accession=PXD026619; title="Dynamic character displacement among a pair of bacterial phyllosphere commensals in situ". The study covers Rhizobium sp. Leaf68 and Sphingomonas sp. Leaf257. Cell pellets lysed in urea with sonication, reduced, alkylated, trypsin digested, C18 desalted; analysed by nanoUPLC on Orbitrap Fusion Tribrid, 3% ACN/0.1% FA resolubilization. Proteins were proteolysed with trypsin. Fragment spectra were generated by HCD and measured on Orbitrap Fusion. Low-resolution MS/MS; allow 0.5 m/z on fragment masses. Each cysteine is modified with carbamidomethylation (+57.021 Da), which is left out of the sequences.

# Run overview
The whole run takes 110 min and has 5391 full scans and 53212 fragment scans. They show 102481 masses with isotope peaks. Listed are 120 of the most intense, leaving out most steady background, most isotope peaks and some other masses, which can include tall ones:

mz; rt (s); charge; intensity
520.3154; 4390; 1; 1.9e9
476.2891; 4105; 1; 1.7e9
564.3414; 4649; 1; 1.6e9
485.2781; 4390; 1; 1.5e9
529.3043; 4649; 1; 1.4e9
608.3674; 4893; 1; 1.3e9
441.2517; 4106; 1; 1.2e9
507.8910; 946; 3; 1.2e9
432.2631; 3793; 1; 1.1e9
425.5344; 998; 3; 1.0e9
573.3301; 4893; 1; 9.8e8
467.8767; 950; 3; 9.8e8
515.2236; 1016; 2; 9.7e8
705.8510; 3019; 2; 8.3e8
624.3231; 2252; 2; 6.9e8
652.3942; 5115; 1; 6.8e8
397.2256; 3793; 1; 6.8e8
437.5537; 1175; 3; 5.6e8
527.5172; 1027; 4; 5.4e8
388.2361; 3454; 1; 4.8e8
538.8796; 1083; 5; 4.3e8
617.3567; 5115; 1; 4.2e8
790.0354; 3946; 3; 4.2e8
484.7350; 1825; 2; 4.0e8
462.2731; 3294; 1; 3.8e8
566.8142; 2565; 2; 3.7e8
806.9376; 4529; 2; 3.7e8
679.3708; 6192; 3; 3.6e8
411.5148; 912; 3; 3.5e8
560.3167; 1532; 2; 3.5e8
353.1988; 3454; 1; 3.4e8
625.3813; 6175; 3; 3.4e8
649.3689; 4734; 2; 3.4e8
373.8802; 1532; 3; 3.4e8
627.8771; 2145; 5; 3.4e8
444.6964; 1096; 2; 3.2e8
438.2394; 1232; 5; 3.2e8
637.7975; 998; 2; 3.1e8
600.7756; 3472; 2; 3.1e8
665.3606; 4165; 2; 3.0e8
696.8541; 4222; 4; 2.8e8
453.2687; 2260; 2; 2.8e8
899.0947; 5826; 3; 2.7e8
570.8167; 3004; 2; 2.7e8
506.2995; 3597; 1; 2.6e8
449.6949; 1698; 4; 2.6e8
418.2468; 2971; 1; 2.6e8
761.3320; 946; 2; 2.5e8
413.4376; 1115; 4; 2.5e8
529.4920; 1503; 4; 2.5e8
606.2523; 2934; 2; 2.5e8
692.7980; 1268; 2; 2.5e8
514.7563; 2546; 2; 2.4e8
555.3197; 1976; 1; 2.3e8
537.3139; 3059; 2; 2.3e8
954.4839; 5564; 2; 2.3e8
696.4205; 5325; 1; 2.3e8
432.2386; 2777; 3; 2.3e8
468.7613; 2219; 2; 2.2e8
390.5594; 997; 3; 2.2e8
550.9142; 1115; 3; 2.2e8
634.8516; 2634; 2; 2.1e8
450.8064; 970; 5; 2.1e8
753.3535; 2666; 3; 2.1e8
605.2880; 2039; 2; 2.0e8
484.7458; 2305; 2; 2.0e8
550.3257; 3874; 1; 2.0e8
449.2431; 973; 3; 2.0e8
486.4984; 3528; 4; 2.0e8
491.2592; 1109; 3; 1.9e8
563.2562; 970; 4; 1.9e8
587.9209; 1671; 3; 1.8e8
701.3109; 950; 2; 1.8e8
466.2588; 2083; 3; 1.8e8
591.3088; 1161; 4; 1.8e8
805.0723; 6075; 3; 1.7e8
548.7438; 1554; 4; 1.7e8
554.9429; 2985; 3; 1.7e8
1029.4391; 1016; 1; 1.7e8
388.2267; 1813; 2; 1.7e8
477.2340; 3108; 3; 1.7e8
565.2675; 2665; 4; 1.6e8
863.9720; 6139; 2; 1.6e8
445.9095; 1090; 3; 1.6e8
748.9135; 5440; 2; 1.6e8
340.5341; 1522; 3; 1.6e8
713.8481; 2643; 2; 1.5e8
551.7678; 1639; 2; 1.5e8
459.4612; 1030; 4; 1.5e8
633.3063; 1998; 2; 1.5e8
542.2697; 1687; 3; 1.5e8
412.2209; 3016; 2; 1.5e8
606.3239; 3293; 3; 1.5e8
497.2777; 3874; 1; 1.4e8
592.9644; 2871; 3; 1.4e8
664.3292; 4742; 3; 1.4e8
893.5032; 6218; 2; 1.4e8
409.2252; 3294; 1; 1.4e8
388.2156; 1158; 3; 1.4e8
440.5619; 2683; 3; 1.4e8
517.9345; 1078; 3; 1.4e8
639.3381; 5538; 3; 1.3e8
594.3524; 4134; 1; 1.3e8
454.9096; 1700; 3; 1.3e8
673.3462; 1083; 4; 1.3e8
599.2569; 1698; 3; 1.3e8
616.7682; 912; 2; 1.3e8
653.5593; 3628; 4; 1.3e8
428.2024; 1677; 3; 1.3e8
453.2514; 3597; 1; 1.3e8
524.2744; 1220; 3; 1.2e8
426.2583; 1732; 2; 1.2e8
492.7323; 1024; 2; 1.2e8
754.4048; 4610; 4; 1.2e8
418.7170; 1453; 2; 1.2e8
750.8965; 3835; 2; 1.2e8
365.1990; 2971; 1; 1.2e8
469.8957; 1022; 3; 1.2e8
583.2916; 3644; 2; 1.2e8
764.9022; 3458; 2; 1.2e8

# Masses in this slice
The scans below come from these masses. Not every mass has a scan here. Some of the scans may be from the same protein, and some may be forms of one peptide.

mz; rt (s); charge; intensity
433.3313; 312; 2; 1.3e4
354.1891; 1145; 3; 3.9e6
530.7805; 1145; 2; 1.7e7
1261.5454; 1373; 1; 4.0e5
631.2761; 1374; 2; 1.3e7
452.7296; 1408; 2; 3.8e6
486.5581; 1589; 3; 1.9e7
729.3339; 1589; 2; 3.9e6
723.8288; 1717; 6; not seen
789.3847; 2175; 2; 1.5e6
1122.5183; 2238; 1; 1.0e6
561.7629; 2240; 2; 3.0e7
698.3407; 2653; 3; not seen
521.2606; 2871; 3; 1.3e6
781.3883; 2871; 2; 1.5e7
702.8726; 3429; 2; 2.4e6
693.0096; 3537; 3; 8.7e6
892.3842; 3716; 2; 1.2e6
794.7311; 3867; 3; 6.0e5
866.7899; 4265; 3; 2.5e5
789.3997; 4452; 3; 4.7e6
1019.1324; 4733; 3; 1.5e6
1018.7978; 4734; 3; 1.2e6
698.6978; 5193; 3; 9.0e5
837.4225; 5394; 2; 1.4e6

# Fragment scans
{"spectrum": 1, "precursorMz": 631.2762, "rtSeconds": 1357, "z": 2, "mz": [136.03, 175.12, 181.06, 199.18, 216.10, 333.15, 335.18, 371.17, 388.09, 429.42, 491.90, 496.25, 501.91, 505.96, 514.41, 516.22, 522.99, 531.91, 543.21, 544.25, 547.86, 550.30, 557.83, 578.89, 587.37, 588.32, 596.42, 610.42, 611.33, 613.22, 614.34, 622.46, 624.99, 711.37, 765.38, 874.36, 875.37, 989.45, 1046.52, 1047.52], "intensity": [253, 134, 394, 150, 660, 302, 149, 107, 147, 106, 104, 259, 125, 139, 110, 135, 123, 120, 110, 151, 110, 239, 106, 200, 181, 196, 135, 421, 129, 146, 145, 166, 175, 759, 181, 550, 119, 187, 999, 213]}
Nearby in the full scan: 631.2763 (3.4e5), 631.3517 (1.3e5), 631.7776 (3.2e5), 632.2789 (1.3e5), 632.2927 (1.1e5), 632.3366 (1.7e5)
Assignment: SQGDYTNYTGR
Confidence: 0.99
Could also be: none
Source protein: Uncharacterized protein (N4G62_06325, A0ABU5LNY7, Sphingomonas sanguinis)
Peak labels: 136.03 Y immonium | 175.12 y1 | 199.18 b2-NH3 | 216.10 b2 | 333.15 y3 | 371.17 b4-NH3 | 388.09 b4 | 496.25 y4 | 578.89 y10-H2O^2 | 610.42 y5 | 611.33 y5 M+1 | 622.46 p-H2O^2 | 711.37 y6 | 874.36 y7 | 875.37 y7 M+1 | 989.45 y8 | 1046.52 y9 | 1047.52 y9 M+1

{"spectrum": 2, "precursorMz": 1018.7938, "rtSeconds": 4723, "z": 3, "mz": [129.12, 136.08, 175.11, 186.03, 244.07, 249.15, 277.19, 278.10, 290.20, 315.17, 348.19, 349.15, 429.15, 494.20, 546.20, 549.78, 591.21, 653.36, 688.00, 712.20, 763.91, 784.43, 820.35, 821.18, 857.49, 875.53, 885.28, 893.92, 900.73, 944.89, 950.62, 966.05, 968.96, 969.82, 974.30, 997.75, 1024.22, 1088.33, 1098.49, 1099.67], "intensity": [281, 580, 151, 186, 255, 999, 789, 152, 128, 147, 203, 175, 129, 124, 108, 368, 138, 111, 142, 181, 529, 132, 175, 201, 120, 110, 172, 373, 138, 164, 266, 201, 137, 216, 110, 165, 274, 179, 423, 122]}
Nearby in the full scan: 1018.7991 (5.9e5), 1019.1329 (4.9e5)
Assignment: IYANEGACQ[+0.9840]FLFLKGNEPCETSYADR
Confidence: 0.55
Could also be: IYAN[+0.9840]EGACQFLFLKGNEPCETSYADR [0.25]; IYANEGACQFLFLKGNEPCETSYADR at M+1 [0.10]
Source protein: dCTP deaminase (dcd, A0A147ISX3, Sphingomonas sanguinis)
Peak labels, taking the likeliest candidate: 136.08 Y immonium | 175.11 y1 | 249.15 a2 | 277.19 b2 | 290.20 y2 | 348.19 b3 | 549.78 y9^2 | 591.21 b5 | 712.20 y6 | 763.91 y13^2 | 857.49 b15^2 | 893.92 y15^2 | 950.62 y16^2 | 1024.22 y17^2 | 1088.33 y18^2 | 1098.49 y9 | 1099.67 y9 M+1

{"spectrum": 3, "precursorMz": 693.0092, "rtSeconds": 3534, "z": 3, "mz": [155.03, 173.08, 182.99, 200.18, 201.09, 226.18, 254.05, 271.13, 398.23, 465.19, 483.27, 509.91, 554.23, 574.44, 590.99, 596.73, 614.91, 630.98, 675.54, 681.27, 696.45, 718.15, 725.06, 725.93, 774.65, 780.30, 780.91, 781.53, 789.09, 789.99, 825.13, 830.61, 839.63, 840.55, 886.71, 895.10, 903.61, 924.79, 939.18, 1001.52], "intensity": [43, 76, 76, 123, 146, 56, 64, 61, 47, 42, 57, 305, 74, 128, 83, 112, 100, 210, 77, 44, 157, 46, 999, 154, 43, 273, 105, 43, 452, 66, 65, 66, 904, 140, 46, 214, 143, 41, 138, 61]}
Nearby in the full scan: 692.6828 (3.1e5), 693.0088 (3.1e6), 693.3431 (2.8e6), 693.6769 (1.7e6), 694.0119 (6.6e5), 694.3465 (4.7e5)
Assignment: EAAQTQGMIEPFVESQRR
Confidence: 0.99
Could also be: none
Source protein: a variant or close relative of dCTP deaminase (dcd, A0A147ISX3, Sphingomonas sanguinis)
Peak labels: 173.08 a2 | 182.99 b2-H2O | 201.09 b2 | 254.05 b3-H2O | 483.27 b5-H2O | 509.91 y8^2 | 574.44 y9^2 | 596.73 y15-H2O^3 | 630.98 y10^2 | 675.54 y5 | 696.45 y11^2 | 725.06 y12^2 | 780.30 y13-H2O^2 or y13-NH3^2 | 789.09 y13^2 | 830.61 y14-H2O^2 | 839.63 y14^2 | 903.61 y15^2 | 939.18 y16^2 | 1001.52 y8-NH3

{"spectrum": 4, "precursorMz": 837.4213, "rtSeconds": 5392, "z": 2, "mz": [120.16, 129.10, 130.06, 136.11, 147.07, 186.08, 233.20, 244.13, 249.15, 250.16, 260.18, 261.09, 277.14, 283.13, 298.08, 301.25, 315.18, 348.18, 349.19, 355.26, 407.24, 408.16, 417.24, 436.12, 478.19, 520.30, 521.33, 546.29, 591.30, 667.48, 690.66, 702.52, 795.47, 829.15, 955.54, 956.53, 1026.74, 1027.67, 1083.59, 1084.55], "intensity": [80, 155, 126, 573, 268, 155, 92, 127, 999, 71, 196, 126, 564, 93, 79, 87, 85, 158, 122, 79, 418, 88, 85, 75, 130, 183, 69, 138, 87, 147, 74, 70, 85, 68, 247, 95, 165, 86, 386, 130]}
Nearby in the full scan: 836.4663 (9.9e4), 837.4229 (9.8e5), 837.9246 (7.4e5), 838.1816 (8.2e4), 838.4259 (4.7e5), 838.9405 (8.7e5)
Assignment: IYANEGACQFLFLK
Confidence: 0.99
Could also be: none
Source protein: dCTP deaminase (dcd, A0A147ISX3, Sphingomonas sanguinis)
Peak labels: 120.16 F immonium | 129.10 y1-H2O | 136.11 Y immonium | 147.07 y1 | 249.15 a2 | 260.18 y2 | 277.14 b2 | 348.18 b3 | 407.24 y3 | 408.16 y3 M+1 | 478.19 y7^2 | 520.30 y4 | 521.33 y4 M+1 | 591.30 b5 | 667.48 y5 | 795.47 y6 | 955.54 y7 | 956.53 y7 M+1 | 1083.59 y9 | 1084.55 y9 M+1

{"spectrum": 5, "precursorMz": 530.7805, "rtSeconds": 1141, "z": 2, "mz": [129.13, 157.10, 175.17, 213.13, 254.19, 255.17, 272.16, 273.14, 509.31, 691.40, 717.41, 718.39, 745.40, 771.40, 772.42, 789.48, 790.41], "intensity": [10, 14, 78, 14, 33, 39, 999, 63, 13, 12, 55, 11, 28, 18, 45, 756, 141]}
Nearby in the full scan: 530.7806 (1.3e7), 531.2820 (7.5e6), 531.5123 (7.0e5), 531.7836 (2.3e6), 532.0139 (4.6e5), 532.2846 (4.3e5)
Assignment: RTPGYVDPR
Confidence: 0.90
Could also be: none
Source protein: Uncharacterized protein (N4G62_06325, A0ABU5LNY7, Sphingomonas sanguinis)
Peak labels: 129.13 a1 | 157.10 y1-H2O | 175.17 y1 | 254.19 y2-H2O | 255.17 y2-NH3 | 272.16 y2 | 771.40 b7-H2O | 772.42 b7-NH3 | 789.48 b7 | 790.41 b7 M+1

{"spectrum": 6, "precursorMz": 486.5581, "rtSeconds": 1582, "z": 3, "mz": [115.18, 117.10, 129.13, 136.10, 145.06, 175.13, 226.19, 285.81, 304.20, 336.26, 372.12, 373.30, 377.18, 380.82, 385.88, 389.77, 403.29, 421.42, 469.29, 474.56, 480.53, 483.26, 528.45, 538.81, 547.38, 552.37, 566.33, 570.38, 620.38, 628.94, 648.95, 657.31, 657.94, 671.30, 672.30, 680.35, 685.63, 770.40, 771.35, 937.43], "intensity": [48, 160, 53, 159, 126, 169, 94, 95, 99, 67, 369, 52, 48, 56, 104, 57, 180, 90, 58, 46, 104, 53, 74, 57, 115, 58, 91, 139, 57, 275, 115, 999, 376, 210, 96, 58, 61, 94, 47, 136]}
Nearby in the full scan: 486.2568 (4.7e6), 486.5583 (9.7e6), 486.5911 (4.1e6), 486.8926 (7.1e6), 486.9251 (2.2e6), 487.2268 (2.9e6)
Assignment: GSGYRPCNYVER
Confidence: 0.99
Could also be: none
Source protein: Uncharacterized protein (N4G62_06325, A0ABU5LNY7, Sphingomonas sanguinis)
Peak labels: 117.10 a2 | 136.10 Y immonium | 145.06 b2 | 175.13 y1 | 304.20 y2 | 380.82 b7-H2O^2 | 389.77 b7^2 | 403.29 y3 | 469.29 y7^2 | 480.53 p-H2O^3 | 528.45 b9^2 | 547.38 y8^2 | 566.33 y4 | 628.94 y9^2 | 657.31 y10^2 | 680.35 y5 | 937.43 y7

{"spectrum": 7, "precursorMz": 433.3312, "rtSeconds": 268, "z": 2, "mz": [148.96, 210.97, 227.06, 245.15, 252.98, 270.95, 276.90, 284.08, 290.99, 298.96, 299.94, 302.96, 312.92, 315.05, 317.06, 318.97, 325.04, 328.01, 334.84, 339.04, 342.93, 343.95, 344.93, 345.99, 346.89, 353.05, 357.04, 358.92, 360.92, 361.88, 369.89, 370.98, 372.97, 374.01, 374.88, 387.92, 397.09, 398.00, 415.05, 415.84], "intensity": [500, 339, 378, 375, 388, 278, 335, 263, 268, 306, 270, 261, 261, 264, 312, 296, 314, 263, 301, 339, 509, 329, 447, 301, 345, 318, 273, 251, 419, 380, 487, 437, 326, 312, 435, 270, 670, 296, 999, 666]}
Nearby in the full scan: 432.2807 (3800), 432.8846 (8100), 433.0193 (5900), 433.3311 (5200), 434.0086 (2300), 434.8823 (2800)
Assignment: none found

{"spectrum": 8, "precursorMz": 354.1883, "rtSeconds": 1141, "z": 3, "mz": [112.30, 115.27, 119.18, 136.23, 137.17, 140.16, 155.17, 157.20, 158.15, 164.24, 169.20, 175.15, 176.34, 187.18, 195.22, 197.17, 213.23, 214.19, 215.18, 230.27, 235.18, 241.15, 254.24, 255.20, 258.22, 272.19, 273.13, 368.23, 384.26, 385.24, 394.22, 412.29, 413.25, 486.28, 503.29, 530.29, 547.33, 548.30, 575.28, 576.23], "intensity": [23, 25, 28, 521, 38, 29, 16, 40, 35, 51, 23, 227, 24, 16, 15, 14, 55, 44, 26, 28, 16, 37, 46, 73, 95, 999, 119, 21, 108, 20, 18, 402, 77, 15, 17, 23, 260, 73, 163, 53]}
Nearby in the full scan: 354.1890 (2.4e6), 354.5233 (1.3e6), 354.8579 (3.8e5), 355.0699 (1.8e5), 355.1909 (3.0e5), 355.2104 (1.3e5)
Assignment: RTPGYVDPR
Confidence: 0.90
Could also be: none
Source protein: Uncharacterized protein (N4G62_06325, A0ABU5LNY7, Sphingomonas sanguinis)
Peak labels: 136.23 Y immonium | 175.15 y1 | 230.27 a2 | 241.15 b2-NH3 | 255.20 y2-NH3 | 258.22 b2 | 272.19 y2 | 384.26 a4 | 412.29 b4 | 413.25 b4 M+1 | 486.28 y4 | 547.33 a5 | 575.28 b5 | 576.23 b5 M+1

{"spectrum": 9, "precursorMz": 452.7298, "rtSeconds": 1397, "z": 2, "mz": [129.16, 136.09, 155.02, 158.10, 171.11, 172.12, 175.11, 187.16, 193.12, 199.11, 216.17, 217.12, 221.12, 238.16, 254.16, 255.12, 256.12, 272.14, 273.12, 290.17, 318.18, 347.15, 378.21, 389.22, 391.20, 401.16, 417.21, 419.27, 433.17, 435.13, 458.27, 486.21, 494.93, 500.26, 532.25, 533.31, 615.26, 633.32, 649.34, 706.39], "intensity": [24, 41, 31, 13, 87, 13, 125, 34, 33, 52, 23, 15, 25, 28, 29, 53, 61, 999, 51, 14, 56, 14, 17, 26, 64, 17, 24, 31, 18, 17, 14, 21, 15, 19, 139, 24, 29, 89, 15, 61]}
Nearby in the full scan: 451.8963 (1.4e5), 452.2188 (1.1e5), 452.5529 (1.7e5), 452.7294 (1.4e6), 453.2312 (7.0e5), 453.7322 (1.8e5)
Against scan 8, the neutral mass is about 156.10 Da lighter. Recurring here: scan 8's y1, y2 and y4. Moved by the same mass: that scan's b4 to 256.12 (b3 here), b5 to 419.27 (b4 here).
Assignment: TPGYVDPR
Confidence: 0.99
Could also be: none
Source protein: Uncharacterized protein (N4G62_06325, A0ABU5LNY7, Sphingomonas sanguinis)
Peak labels: 136.09 Y immonium | 171.11 a2 | 175.11 y1 | 199.11 b2 | 238.16 b3-H2O | 254.16 y2-H2O | 255.12 y2-NH3 | 256.12 b3 | 272.14 y2 | 391.20 a4 | 419.27 b4 | 486.21 y4 | 500.26 b5-H2O | 615.26 b6-H2O | 633.32 b6 | 706.39 y6

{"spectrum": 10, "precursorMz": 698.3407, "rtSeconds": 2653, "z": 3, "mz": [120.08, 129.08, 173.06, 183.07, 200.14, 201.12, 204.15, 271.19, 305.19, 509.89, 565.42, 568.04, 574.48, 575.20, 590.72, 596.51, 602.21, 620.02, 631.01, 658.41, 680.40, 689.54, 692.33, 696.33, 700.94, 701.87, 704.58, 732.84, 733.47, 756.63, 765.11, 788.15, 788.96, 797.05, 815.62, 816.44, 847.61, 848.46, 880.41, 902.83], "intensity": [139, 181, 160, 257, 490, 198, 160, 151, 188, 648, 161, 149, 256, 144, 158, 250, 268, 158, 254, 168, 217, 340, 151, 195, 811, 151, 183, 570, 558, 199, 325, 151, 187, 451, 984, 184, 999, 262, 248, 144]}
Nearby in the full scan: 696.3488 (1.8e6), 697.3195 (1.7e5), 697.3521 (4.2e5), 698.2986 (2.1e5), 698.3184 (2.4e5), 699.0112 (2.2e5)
Against scan 3, this peptide measures about 15.99 Da heavier. Recurring here: that scan's y8^2, y9^2 and y10^2. Moved by the same mass, divided by the ion's charge: that scan's y11^2 to 704.58, y12^2 to 732.84, y13^2 to 797.05, y14^2 to 847.61.
Assignment: EAAQTQGM[+15.9949]IEPFVESQRR
Confidence: 0.90
Could also be: none
Source protein: a variant or close relative of dCTP deaminase (dcd, A0A147ISX3, Sphingomonas sanguinis)
Peak labels: 120.08 F immonium | 173.06 a2 | 183.07 b2-H2O | 509.89 y8^2 | 565.42 y14^3 or y9-H2O^2 | 574.48 y9^2 | 631.01 y10^2 | 658.41 y5-NH3 or a7 | 700.94 b13-H2O^2 | 704.58 y11^2 | 732.84 y12^2 | 797.05 y13^2 | 847.61 y14^2

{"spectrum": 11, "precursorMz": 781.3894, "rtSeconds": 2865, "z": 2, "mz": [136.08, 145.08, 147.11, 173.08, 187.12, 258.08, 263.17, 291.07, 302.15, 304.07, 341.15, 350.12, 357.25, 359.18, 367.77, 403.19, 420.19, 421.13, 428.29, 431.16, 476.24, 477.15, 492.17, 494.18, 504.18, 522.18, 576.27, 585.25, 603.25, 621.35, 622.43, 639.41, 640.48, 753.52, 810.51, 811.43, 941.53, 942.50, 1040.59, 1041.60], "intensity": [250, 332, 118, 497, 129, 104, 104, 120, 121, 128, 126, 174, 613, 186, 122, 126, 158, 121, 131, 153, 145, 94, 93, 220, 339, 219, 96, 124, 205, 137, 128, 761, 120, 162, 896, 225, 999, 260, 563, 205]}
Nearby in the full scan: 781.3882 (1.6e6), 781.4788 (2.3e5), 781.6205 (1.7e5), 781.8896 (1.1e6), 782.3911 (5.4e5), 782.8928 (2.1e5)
Assignment: TAEGYVMGNPNAPIK
Confidence: 0.99
Could also be: none
Source protein: Thioredoxin domain-containing protein (HKX05_04990, A0A7Y7QW40, Sphingomonas sanguinis)
Peak labels: 136.08 Y immonium | 145.08 a2 | 147.11 y1 | 173.08 b2 | 302.15 b3 | 341.15 b4-H2O | 357.25 y3 | 359.18 b4 | 428.29 y4 | 494.18 a5 | 504.18 b5-H2O | 522.18 b5 | 603.25 b6-H2O | 621.35 b6 | 639.41 y6 | 640.48 y6 M+1 | 753.52 y7 | 810.51 y8 | 811.43 y8 M+1 | 941.53 y9 | 942.50 y9 M+1 | 1040.59 y10 | 1041.60 y10 M+1

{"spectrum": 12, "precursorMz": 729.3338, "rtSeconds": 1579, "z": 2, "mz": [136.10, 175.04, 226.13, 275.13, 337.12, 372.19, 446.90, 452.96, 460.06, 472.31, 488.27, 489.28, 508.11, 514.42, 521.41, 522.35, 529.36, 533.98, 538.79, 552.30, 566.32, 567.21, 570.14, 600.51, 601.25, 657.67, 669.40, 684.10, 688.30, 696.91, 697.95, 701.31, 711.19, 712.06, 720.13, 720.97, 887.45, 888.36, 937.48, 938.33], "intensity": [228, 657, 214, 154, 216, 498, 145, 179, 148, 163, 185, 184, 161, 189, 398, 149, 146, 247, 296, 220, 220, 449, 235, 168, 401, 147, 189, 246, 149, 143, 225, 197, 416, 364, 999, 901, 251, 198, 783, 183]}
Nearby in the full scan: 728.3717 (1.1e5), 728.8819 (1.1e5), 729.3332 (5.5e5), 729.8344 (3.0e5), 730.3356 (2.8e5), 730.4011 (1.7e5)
The same neutral mass as scan 6, in a different charge state and at about the same time. The peaks in common include that scan's y1, y4, y7 and y10^2.
Assignment: GSGYRPCNYVER
Confidence: 0.90
Could also be: none
Source protein: Uncharacterized protein (N4G62_06325, A0ABU5LNY7, Sphingomonas sanguinis)
Peak labels: 136.10 Y immonium | 175.04 y1 | 337.12 a4 | 446.90 b8^2 | 521.41 b5 | 522.35 b5 M+1 | 566.32 y4 | 657.67 y10^2 | 720.13 p-H2O^2 | 937.48 y7 | 938.33 y7 M+1

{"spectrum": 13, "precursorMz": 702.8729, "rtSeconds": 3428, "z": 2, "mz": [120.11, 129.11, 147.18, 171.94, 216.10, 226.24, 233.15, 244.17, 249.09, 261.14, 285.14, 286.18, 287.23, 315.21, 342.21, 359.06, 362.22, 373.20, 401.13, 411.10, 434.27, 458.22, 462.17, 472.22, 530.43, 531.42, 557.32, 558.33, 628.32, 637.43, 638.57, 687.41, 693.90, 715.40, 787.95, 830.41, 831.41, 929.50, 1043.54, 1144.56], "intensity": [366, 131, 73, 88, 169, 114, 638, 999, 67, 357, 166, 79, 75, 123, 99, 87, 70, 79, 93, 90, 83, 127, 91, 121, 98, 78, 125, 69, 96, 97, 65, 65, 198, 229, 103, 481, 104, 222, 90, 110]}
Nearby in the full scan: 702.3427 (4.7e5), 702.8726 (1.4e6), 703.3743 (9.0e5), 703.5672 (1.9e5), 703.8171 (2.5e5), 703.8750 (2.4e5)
Assignment: IFTNVDSAVVDPK
Confidence: 0.99
Could also be: none
Source protein: dCTP deaminase (dcd, A0A147ISX3, Sphingomonas sanguinis)
Peak labels: 120.11 F immonium | 129.11 y1-H2O | 147.18 y1 | 226.24 y2-H2O | 233.15 a2 | 244.17 y2 | 261.14 b2 | 342.21 y3-NH3 | 359.06 y3 | 362.22 b3 | 458.22 y4 or b4-H2O | 557.32 y5 or b5-H2O | 628.32 y6 | 637.43 y12-H2O^2 | 693.90 p-H2O^2 | 715.40 y7 | 830.41 y8 | 929.50 y9 | 1043.54 y10 | 1144.56 y11

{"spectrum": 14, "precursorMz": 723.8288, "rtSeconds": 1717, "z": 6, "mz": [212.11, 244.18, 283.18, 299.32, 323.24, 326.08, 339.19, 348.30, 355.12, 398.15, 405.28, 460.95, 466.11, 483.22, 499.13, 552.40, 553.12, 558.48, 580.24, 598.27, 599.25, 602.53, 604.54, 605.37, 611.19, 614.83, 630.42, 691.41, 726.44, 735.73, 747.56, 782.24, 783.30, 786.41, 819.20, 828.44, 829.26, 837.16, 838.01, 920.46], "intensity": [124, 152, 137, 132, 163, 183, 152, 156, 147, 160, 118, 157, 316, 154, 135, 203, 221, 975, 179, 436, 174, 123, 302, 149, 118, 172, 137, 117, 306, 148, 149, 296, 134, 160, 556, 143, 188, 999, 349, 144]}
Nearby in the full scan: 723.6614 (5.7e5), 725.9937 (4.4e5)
Assignment: no peptide assigned

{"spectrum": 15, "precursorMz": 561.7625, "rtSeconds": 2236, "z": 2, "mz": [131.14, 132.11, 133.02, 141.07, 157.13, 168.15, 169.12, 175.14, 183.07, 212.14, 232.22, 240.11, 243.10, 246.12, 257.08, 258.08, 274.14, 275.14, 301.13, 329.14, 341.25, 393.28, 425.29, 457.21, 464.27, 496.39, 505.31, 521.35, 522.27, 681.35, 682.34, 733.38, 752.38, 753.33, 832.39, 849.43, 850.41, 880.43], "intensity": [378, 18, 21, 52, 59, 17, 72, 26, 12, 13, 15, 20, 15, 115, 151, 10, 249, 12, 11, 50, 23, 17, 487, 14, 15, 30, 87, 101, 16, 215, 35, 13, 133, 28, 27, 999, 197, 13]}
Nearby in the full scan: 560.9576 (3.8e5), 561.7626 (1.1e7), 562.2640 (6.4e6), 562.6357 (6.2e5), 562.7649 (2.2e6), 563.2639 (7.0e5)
Assignment: LCPACGAFAR
Confidence: 0.99
Could also be: none
Source protein: Thioredoxin domain-containing protein (HKX05_04990, A0A7Y7QW40, Sphingomonas sanguinis)
Peak labels: 157.13 y1-H2O | 175.14 y1 | 246.12 a2 or y2 | 257.08 b2-NH3 | 274.14 b2 | 341.25 y6^2 | 393.28 y3 | 425.29 y8^2 | 464.27 y4 | 505.31 y9^2 | 521.35 y5 | 522.27 y5 M+1 | 681.35 y6 | 682.34 y6 M+1 | 752.38 y7 | 753.33 y7 M+1 | 832.39 y8-NH3 | 849.43 y8 | 850.41 y8 M+1

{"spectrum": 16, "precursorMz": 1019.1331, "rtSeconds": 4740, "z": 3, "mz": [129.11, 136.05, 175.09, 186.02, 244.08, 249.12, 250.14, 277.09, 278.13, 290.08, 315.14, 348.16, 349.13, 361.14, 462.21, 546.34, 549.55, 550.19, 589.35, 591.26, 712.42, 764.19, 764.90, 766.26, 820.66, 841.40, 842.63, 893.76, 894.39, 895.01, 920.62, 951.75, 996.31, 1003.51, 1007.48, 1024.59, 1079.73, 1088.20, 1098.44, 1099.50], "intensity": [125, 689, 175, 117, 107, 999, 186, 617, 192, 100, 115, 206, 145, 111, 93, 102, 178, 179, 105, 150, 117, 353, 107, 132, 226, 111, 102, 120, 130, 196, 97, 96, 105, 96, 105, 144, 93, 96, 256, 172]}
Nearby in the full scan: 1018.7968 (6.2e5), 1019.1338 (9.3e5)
Assignment: IYANEGACQFLFLKGDQPCETSYADR at M+2
Confidence: 0.45
Could also be: IYANEGACQFLFLKGNEPCETSYADR at M+2 [0.45]
Peak labels, taking the likeliest candidate: 136.05 Y immonium | 175.09 y1 | 249.12 a2 | 277.09 b2 | 290.08 y2 | 348.16 b3 | 361.14 y3 | 462.21 b4 | 591.26 b5 | 712.42 y6 | 764.19 y13^2 or b13^2 | 820.66 y14^2 | 841.40 y7 | 894.39 y15^2 | 1007.48 b9 | 1088.20 y18^2 | 1098.44 y9 | 1099.50 y9 M+1

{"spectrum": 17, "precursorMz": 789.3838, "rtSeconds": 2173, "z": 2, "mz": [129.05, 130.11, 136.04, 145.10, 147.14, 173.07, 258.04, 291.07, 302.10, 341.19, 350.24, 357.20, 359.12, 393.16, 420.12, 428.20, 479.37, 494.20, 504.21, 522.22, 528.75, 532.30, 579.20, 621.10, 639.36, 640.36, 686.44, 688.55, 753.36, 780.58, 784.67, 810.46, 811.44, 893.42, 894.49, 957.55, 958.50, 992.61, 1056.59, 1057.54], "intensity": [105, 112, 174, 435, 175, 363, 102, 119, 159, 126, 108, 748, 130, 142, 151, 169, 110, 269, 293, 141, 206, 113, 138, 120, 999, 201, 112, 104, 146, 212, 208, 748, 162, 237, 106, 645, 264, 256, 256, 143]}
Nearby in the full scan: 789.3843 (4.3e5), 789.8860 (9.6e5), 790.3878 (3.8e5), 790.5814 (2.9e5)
Relative to scan 11, the neutral mass is about 15.99 Da heavier. Shared peaks include scan 11's b4, b5, y1, y3, y4, y6, y7 and y8. Shifted by that mass: scan 11's y9 to 957.55, y10 to 1056.59.
Assignment: TAEGYVM[+15.9949]GNPNAPIK
Confidence: 0.99
Could also be: none
Source protein: Thioredoxin domain-containing protein (HKX05_04990, A0A7Y7QW40, Sphingomonas sanguinis)
Peak labels: 129.05 y1-H2O | 130.11 y1-NH3 | 136.04 Y immonium | 145.10 a2 | 147.14 y1 | 173.07 b2 | 302.10 b3 | 341.19 b4-H2O | 357.20 y3 | 359.12 b4 | 428.20 y4 | 479.37 y9^2 | 494.20 a5 | 504.21 b5-H2O | 522.22 b5 | 528.75 y10^2 | 639.36 y6 | 640.36 y6 M+1 | 753.36 y7 | 780.58 p-H2O^2 | 810.46 y8 | 811.44 y8 M+1 | 957.55 y9 | 958.50 y9 M+1 | 1056.59 y10 | 1057.54 y10 M+1

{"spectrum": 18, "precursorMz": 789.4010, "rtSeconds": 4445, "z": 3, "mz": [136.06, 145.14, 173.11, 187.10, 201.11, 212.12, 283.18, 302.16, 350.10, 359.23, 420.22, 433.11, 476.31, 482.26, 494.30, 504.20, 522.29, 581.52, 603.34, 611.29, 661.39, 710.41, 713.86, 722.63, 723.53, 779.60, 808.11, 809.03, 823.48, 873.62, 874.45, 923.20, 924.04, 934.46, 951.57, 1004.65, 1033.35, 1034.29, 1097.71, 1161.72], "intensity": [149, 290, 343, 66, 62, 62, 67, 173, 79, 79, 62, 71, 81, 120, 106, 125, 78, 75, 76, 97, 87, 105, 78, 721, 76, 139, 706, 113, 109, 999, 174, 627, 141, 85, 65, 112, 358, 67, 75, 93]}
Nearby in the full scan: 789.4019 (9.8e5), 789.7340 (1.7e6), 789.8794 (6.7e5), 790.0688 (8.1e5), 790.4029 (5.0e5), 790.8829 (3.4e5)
Relative to scan 11, this peptide measures about 804.42 Da heavier. Recurring here: scan 11's b2, b3, b4 and b5. Shifted by that mass: that scan's y1 to 951.57 (y8 here), y3 to 1161.72 (y10 here).
Assignment: TAEGYVMGNPNAPIKLVEYGSR
Confidence: 0.99
Could also be: none
Source protein: Thioredoxin domain-containing protein (HKX05_04990, A0A7Y7QW40, Sphingomonas sanguinis)
Peak labels: 136.06 Y immonium | 145.14 a2 | 173.11 b2 | 302.16 b3 | 359.23 b4 | 482.26 y4 | 494.30 a5 | 504.20 b5-H2O | 522.29 b5 | 581.52 y10^2 | 611.29 y5 | 710.41 y6 | 722.63 y13^2 | 779.60 y14^2 | 808.11 y15^2 | 823.48 y7 | 873.62 y16^2 | 923.20 y17^2 | 951.57 y8 | 1004.65 y18^2 | 1033.35 y19^2 | 1097.71 y20^2 | 1161.72 y10

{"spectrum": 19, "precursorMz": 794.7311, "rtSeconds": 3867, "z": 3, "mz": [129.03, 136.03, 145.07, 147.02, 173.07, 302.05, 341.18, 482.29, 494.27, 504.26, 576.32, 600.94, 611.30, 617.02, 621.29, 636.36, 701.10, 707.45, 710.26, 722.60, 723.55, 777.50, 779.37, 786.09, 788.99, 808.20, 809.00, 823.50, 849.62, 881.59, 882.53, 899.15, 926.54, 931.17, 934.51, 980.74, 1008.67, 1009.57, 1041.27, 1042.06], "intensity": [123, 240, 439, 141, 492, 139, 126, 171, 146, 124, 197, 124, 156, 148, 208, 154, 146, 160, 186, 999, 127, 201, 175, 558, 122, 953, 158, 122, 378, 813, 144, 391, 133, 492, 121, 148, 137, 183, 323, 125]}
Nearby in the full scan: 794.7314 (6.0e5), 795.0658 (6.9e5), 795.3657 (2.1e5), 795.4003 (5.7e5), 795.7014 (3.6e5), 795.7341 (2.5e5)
Relative to scan 18, this peptide measures about 15.99 Da heavier. Recurring here: that scan's b3, y4, y5, y6, y7, y13^2, y14^2 and y15^2. Moved by the same mass, divided by the ion's charge: that scan's y16^2 to 881.59, y17^2 to 931.17, y19^2 to 1041.27.
Assignment: TAEGYVM[+15.9949]GNPNAPIKLVEYGSR
Confidence: 0.99
Could also be: none
Source protein: Thioredoxin domain-containing protein (HKX05_04990, A0A7Y7QW40, Sphingomonas sanguinis)
Peak labels: 136.03 Y immonium | 145.07 a2 | 173.07 b2 | 302.05 b3 | 341.18 b4-H2O | 482.29 y4 | 494.27 a5 | 504.26 b5-H2O | 611.30 y5 | 617.02 y11^2 | 621.29 b6 | 707.45 b14-H2O^2 | 710.26 y6 | 722.60 y13^2 | 779.37 y14^2 | 788.99 p-H2O^3 | 808.20 y15^2 | 823.50 y7 | 881.59 y16^2 | 931.17 y17^2 | 934.51 y8-NH3 | 1041.27 y19^2

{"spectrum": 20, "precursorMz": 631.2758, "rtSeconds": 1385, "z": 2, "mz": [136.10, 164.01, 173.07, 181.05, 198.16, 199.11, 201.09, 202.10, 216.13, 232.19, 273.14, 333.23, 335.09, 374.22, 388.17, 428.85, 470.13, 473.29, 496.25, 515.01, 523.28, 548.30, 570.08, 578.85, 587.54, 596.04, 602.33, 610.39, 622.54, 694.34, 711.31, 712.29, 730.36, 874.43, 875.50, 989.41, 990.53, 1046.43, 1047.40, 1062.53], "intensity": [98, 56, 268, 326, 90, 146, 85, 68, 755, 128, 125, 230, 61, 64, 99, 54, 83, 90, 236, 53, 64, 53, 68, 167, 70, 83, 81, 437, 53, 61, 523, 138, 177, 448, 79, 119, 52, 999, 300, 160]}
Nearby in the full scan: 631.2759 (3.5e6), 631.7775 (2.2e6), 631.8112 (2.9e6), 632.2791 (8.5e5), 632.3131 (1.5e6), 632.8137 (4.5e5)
Same precursor as scan 1 and at about the same time. Recurring here: scan 1's b4, y3, y4, y5, y6, y7, y8 and y9.
Assignment: SQGDYTNYTGR
Confidence: 0.99
Could also be: none
Source protein: Uncharacterized protein (N4G62_06325, A0ABU5LNY7, Sphingomonas sanguinis)
Peak labels: 136.10 Y immonium | 198.16 b2-H2O | 199.11 b2-NH3 | 216.13 b2 | 232.19 y2 | 273.14 b3 | 333.23 y3 | 388.17 b4 | 428.85 y7-H2O^2 | 496.25 y4 | 523.28 a5 | 578.85 y10-H2O^2 | 610.39 y5 | 694.34 y6-NH3 | 711.31 y6 | 712.29 y6 M+1 | 874.43 y7 | 875.50 y7 M+1 | 989.41 y8 | 990.53 y8 M+1 | 1046.43 y9 | 1047.40 y9 M+1

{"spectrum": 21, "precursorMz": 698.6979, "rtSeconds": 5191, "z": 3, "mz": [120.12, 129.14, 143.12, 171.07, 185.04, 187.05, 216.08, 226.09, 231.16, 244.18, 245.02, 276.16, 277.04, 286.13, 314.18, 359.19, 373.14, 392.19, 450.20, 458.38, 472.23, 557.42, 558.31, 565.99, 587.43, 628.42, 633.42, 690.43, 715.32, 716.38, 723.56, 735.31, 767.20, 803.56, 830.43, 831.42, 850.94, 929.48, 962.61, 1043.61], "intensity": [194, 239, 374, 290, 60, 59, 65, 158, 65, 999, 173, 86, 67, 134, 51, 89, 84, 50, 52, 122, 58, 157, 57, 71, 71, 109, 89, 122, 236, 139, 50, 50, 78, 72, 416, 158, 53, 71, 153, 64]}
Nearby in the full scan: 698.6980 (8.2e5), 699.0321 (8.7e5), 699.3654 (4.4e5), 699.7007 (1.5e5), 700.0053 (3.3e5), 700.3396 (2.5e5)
Compared with scan 13, the neutral mass is about 689.34 Da heavier. The peaks in common include scan 13's y2, y3, y6, y7, y8, y9 and y10.
Assignment: VADEFKIFTNVDSAVVDPK
Confidence: 0.99
Could also be: none
Source protein: dCTP deaminase (dcd, A0A147ISX3, Sphingomonas sanguinis)
Peak labels: 120.12 F immonium | 129.14 y1-H2O | 143.12 a2 | 171.07 b2 | 226.09 y2-H2O | 244.18 y2 | 286.13 b3 | 359.19 y3 | 458.38 y4 | 557.42 y5 | 558.31 y5 M+1 | 628.42 y6 | 690.43 b6 or b12^2 | 715.32 y7 | 716.38 y7 M+1 | 767.20 y14^2 | 803.56 b7 | 830.43 y8 | 831.42 y8 M+1 | 929.48 y9 | 962.61 y17^2 | 1043.61 y10

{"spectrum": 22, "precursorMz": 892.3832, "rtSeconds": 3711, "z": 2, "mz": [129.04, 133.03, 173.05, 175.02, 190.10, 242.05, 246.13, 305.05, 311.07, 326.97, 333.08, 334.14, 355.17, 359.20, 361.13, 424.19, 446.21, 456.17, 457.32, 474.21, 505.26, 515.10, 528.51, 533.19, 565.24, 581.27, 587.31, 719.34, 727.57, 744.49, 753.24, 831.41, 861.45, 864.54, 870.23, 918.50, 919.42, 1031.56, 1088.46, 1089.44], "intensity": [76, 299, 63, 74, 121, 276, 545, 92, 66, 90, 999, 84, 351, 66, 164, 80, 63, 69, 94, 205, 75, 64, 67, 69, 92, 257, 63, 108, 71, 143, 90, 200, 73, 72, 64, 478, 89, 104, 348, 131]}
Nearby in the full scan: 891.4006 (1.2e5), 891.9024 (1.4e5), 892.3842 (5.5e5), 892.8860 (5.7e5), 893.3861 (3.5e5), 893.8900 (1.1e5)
Assignment: DGCISYGLSSYGYDAR
Confidence: 0.99
Could also be: none
Source protein: dCTP deaminase (dcd, A0A147ISX3, Sphingomonas sanguinis)
Peak labels: 173.05 b2 | 175.02 y1 | 246.13 y2 | 305.05 a3 | 333.08 b3 | 361.13 y3 | 446.21 b4 | 505.26 a5 | 515.10 b5-H2O | 533.19 b5 | 581.27 y5 | 744.49 y6 | 753.24 b7 | 831.41 y7 | 918.50 y8 | 919.42 y8 M+1 | 1031.56 y9 | 1088.46 y10 | 1089.44 y10 M+1

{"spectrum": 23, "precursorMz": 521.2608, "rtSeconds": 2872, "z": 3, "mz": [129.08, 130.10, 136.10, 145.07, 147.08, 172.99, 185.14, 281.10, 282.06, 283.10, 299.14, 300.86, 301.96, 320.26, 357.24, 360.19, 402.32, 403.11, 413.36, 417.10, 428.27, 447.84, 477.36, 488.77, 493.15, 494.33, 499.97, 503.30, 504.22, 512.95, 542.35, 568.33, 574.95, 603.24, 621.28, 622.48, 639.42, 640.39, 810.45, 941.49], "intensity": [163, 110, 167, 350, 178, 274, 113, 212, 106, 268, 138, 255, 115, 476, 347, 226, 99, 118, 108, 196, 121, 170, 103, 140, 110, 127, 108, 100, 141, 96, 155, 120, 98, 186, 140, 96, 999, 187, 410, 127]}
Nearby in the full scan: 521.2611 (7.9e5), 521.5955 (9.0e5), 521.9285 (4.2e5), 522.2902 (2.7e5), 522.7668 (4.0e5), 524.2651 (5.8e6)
Same neutral mass as scan 11, at another charge and at about the same time. Shared peaks include that scan's b2, b6, y1, y3, y4, y6, y8 and y9.
Assignment: TAEGYVMGNPNAPIK
Confidence: 0.99
Could also be: none
Source protein: Thioredoxin domain-containing protein (HKX05_04990, A0A7Y7QW40, Sphingomonas sanguinis)
Peak labels: 129.08 y1-H2O | 136.10 Y immonium | 145.07 a2 | 147.08 y1 | 172.99 b2 | 320.26 y6^2 | 357.24 y3 | 428.27 y4 | 504.22 b5-H2O | 542.35 y5 | 603.24 b6-H2O or b12^2 | 621.28 b6 | 639.42 y6 | 640.39 y6 M+1 | 810.45 y8 | 941.49 y9

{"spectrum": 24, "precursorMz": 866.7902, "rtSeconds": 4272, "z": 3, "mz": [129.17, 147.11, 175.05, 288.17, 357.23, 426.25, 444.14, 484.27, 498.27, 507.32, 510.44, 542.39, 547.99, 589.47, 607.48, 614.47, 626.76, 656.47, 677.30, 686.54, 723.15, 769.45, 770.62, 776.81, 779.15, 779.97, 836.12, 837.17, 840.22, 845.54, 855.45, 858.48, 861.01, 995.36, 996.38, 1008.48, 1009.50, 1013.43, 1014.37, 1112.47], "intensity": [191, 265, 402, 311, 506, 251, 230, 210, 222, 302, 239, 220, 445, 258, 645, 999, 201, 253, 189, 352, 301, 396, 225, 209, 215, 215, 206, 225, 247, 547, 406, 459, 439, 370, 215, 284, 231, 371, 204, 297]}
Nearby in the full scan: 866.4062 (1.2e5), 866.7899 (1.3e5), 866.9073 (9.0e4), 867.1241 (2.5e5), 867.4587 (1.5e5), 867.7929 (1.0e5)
Assignment: [-17.0265]-QTQDRGADGTVTGTPTFILNGKPLK
Confidence: 0.45
Could also be: [-17.0265]-QTQDRGADGTVTGTPTFLLNGKPLK [0.45]
Source protein: Thioredoxin domain-containing protein (HKX05_04990, A0A7Y7QW40, Sphingomonas sanguinis)
Peak labels, taking the likeliest candidate: 129.17 y1-H2O | 147.11 y1 | 357.23 y3 | 507.32 b10^2 | 542.39 y5 | 607.48 b12^2 | 626.76 b13-H2O^2 | 656.47 y6 | 677.30 b14-H2O^2 | 686.54 b14^2 | 769.45 y7 | 770.62 y7 M+1 | 776.81 b16-NH3^2 or b16-H2O^2 | 855.45 b8 | 861.01 p-H2O^3 | 995.36 b10-H2O | 1013.43 b10 | 1014.37 b10 M+1 | 1112.47 b11

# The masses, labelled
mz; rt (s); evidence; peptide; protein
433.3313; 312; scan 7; unlabelled; -
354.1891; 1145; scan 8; RTPGYVDPR; Uncharacterized protein (A0ABU5LNY7)
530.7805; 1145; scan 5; RTPGYVDPR; Uncharacterized protein (A0ABU5LNY7)
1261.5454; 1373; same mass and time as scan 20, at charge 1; SQGDYTNYTGR; Uncharacterized protein (A0ABU5LNY7)
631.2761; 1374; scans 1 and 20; SQGDYTNYTGR; Uncharacterized protein (A0ABU5LNY7)
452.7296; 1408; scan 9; TPGYVDPR; Uncharacterized protein (A0ABU5LNY7)
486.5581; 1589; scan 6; GSGYRPCNYVER; Uncharacterized protein (A0ABU5LNY7)
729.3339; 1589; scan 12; GSGYRPCNYVER; Uncharacterized protein (A0ABU5LNY7)
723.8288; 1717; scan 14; unlabelled; -
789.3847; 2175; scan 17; TAEGYVM[+15.9949]GNPNAPIK; Thioredoxin domain-containing protein (A0A7Y7QW40)
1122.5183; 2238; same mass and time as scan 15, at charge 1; LCPACGAFAR; Thioredoxin domain-containing protein (A0A7Y7QW40)
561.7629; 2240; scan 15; LCPACGAFAR; Thioredoxin domain-containing protein (A0A7Y7QW40)
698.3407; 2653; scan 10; EAAQTQGM[+15.9949]IEPFVESQRR; a variant or close relative of dcd
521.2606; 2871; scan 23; TAEGYVMGNPNAPIK; Thioredoxin domain-containing protein (A0A7Y7QW40)
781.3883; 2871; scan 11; TAEGYVMGNPNAPIK; Thioredoxin domain-containing protein (A0A7Y7QW40)
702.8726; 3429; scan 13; IFTNVDSAVVDPK; dcd
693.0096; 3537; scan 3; EAAQTQGMIEPFVESQRR; a variant or close relative of dcd
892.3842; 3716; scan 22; DGCISYGLSSYGYDAR; dcd
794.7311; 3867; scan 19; TAEGYVM[+15.9949]GNPNAPIKLVEYGSR; Thioredoxin domain-containing protein (A0A7Y7QW40)
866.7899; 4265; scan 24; [-17.0265]-QTQDRGADGTVTGTPTFILNGKPLK (I or L uncertain); Thioredoxin domain-containing protein (A0A7Y7QW40)
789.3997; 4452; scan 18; TAEGYVMGNPNAPIKLVEYGSR; Thioredoxin domain-containing protein (A0A7Y7QW40)
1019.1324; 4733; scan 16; IYANEGACQFLFLKGDQPCETSYADR at M+2 (only a guess); -
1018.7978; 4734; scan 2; IYANEGACQ[+0.9840]FLFLKGNEPCETSYADR (modification uncertain); dcd
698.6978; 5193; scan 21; VADEFKIFTNVDSAVVDPK; dcd
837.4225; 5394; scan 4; IYANEGACQFLFLK; dcd

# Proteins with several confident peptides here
- Scans 1, 5, 6, 8, 9, 12 and 20: 4 peptides of Uncharacterized protein (N4G62_06325, A0ABU5LNY7, Sphingomonas sanguinis). These scans cover residues 94-125 of its 132 residues.
- Scans 2, 3, 4, 10, 13, 21 and 22: 6 peptides of dCTP deaminase (dcd, A0A147ISX3, Sphingomonas sanguinis) or of its close relatives.
- Scans 11, 15, 17, 18, 19, 23 and 24: 4 peptides of Thioredoxin domain-containing protein (HKX05_04990, A0A7Y7QW40, Sphingomonas sanguinis). These scans cover residues 55-86 and 208-232 of its 249 residues.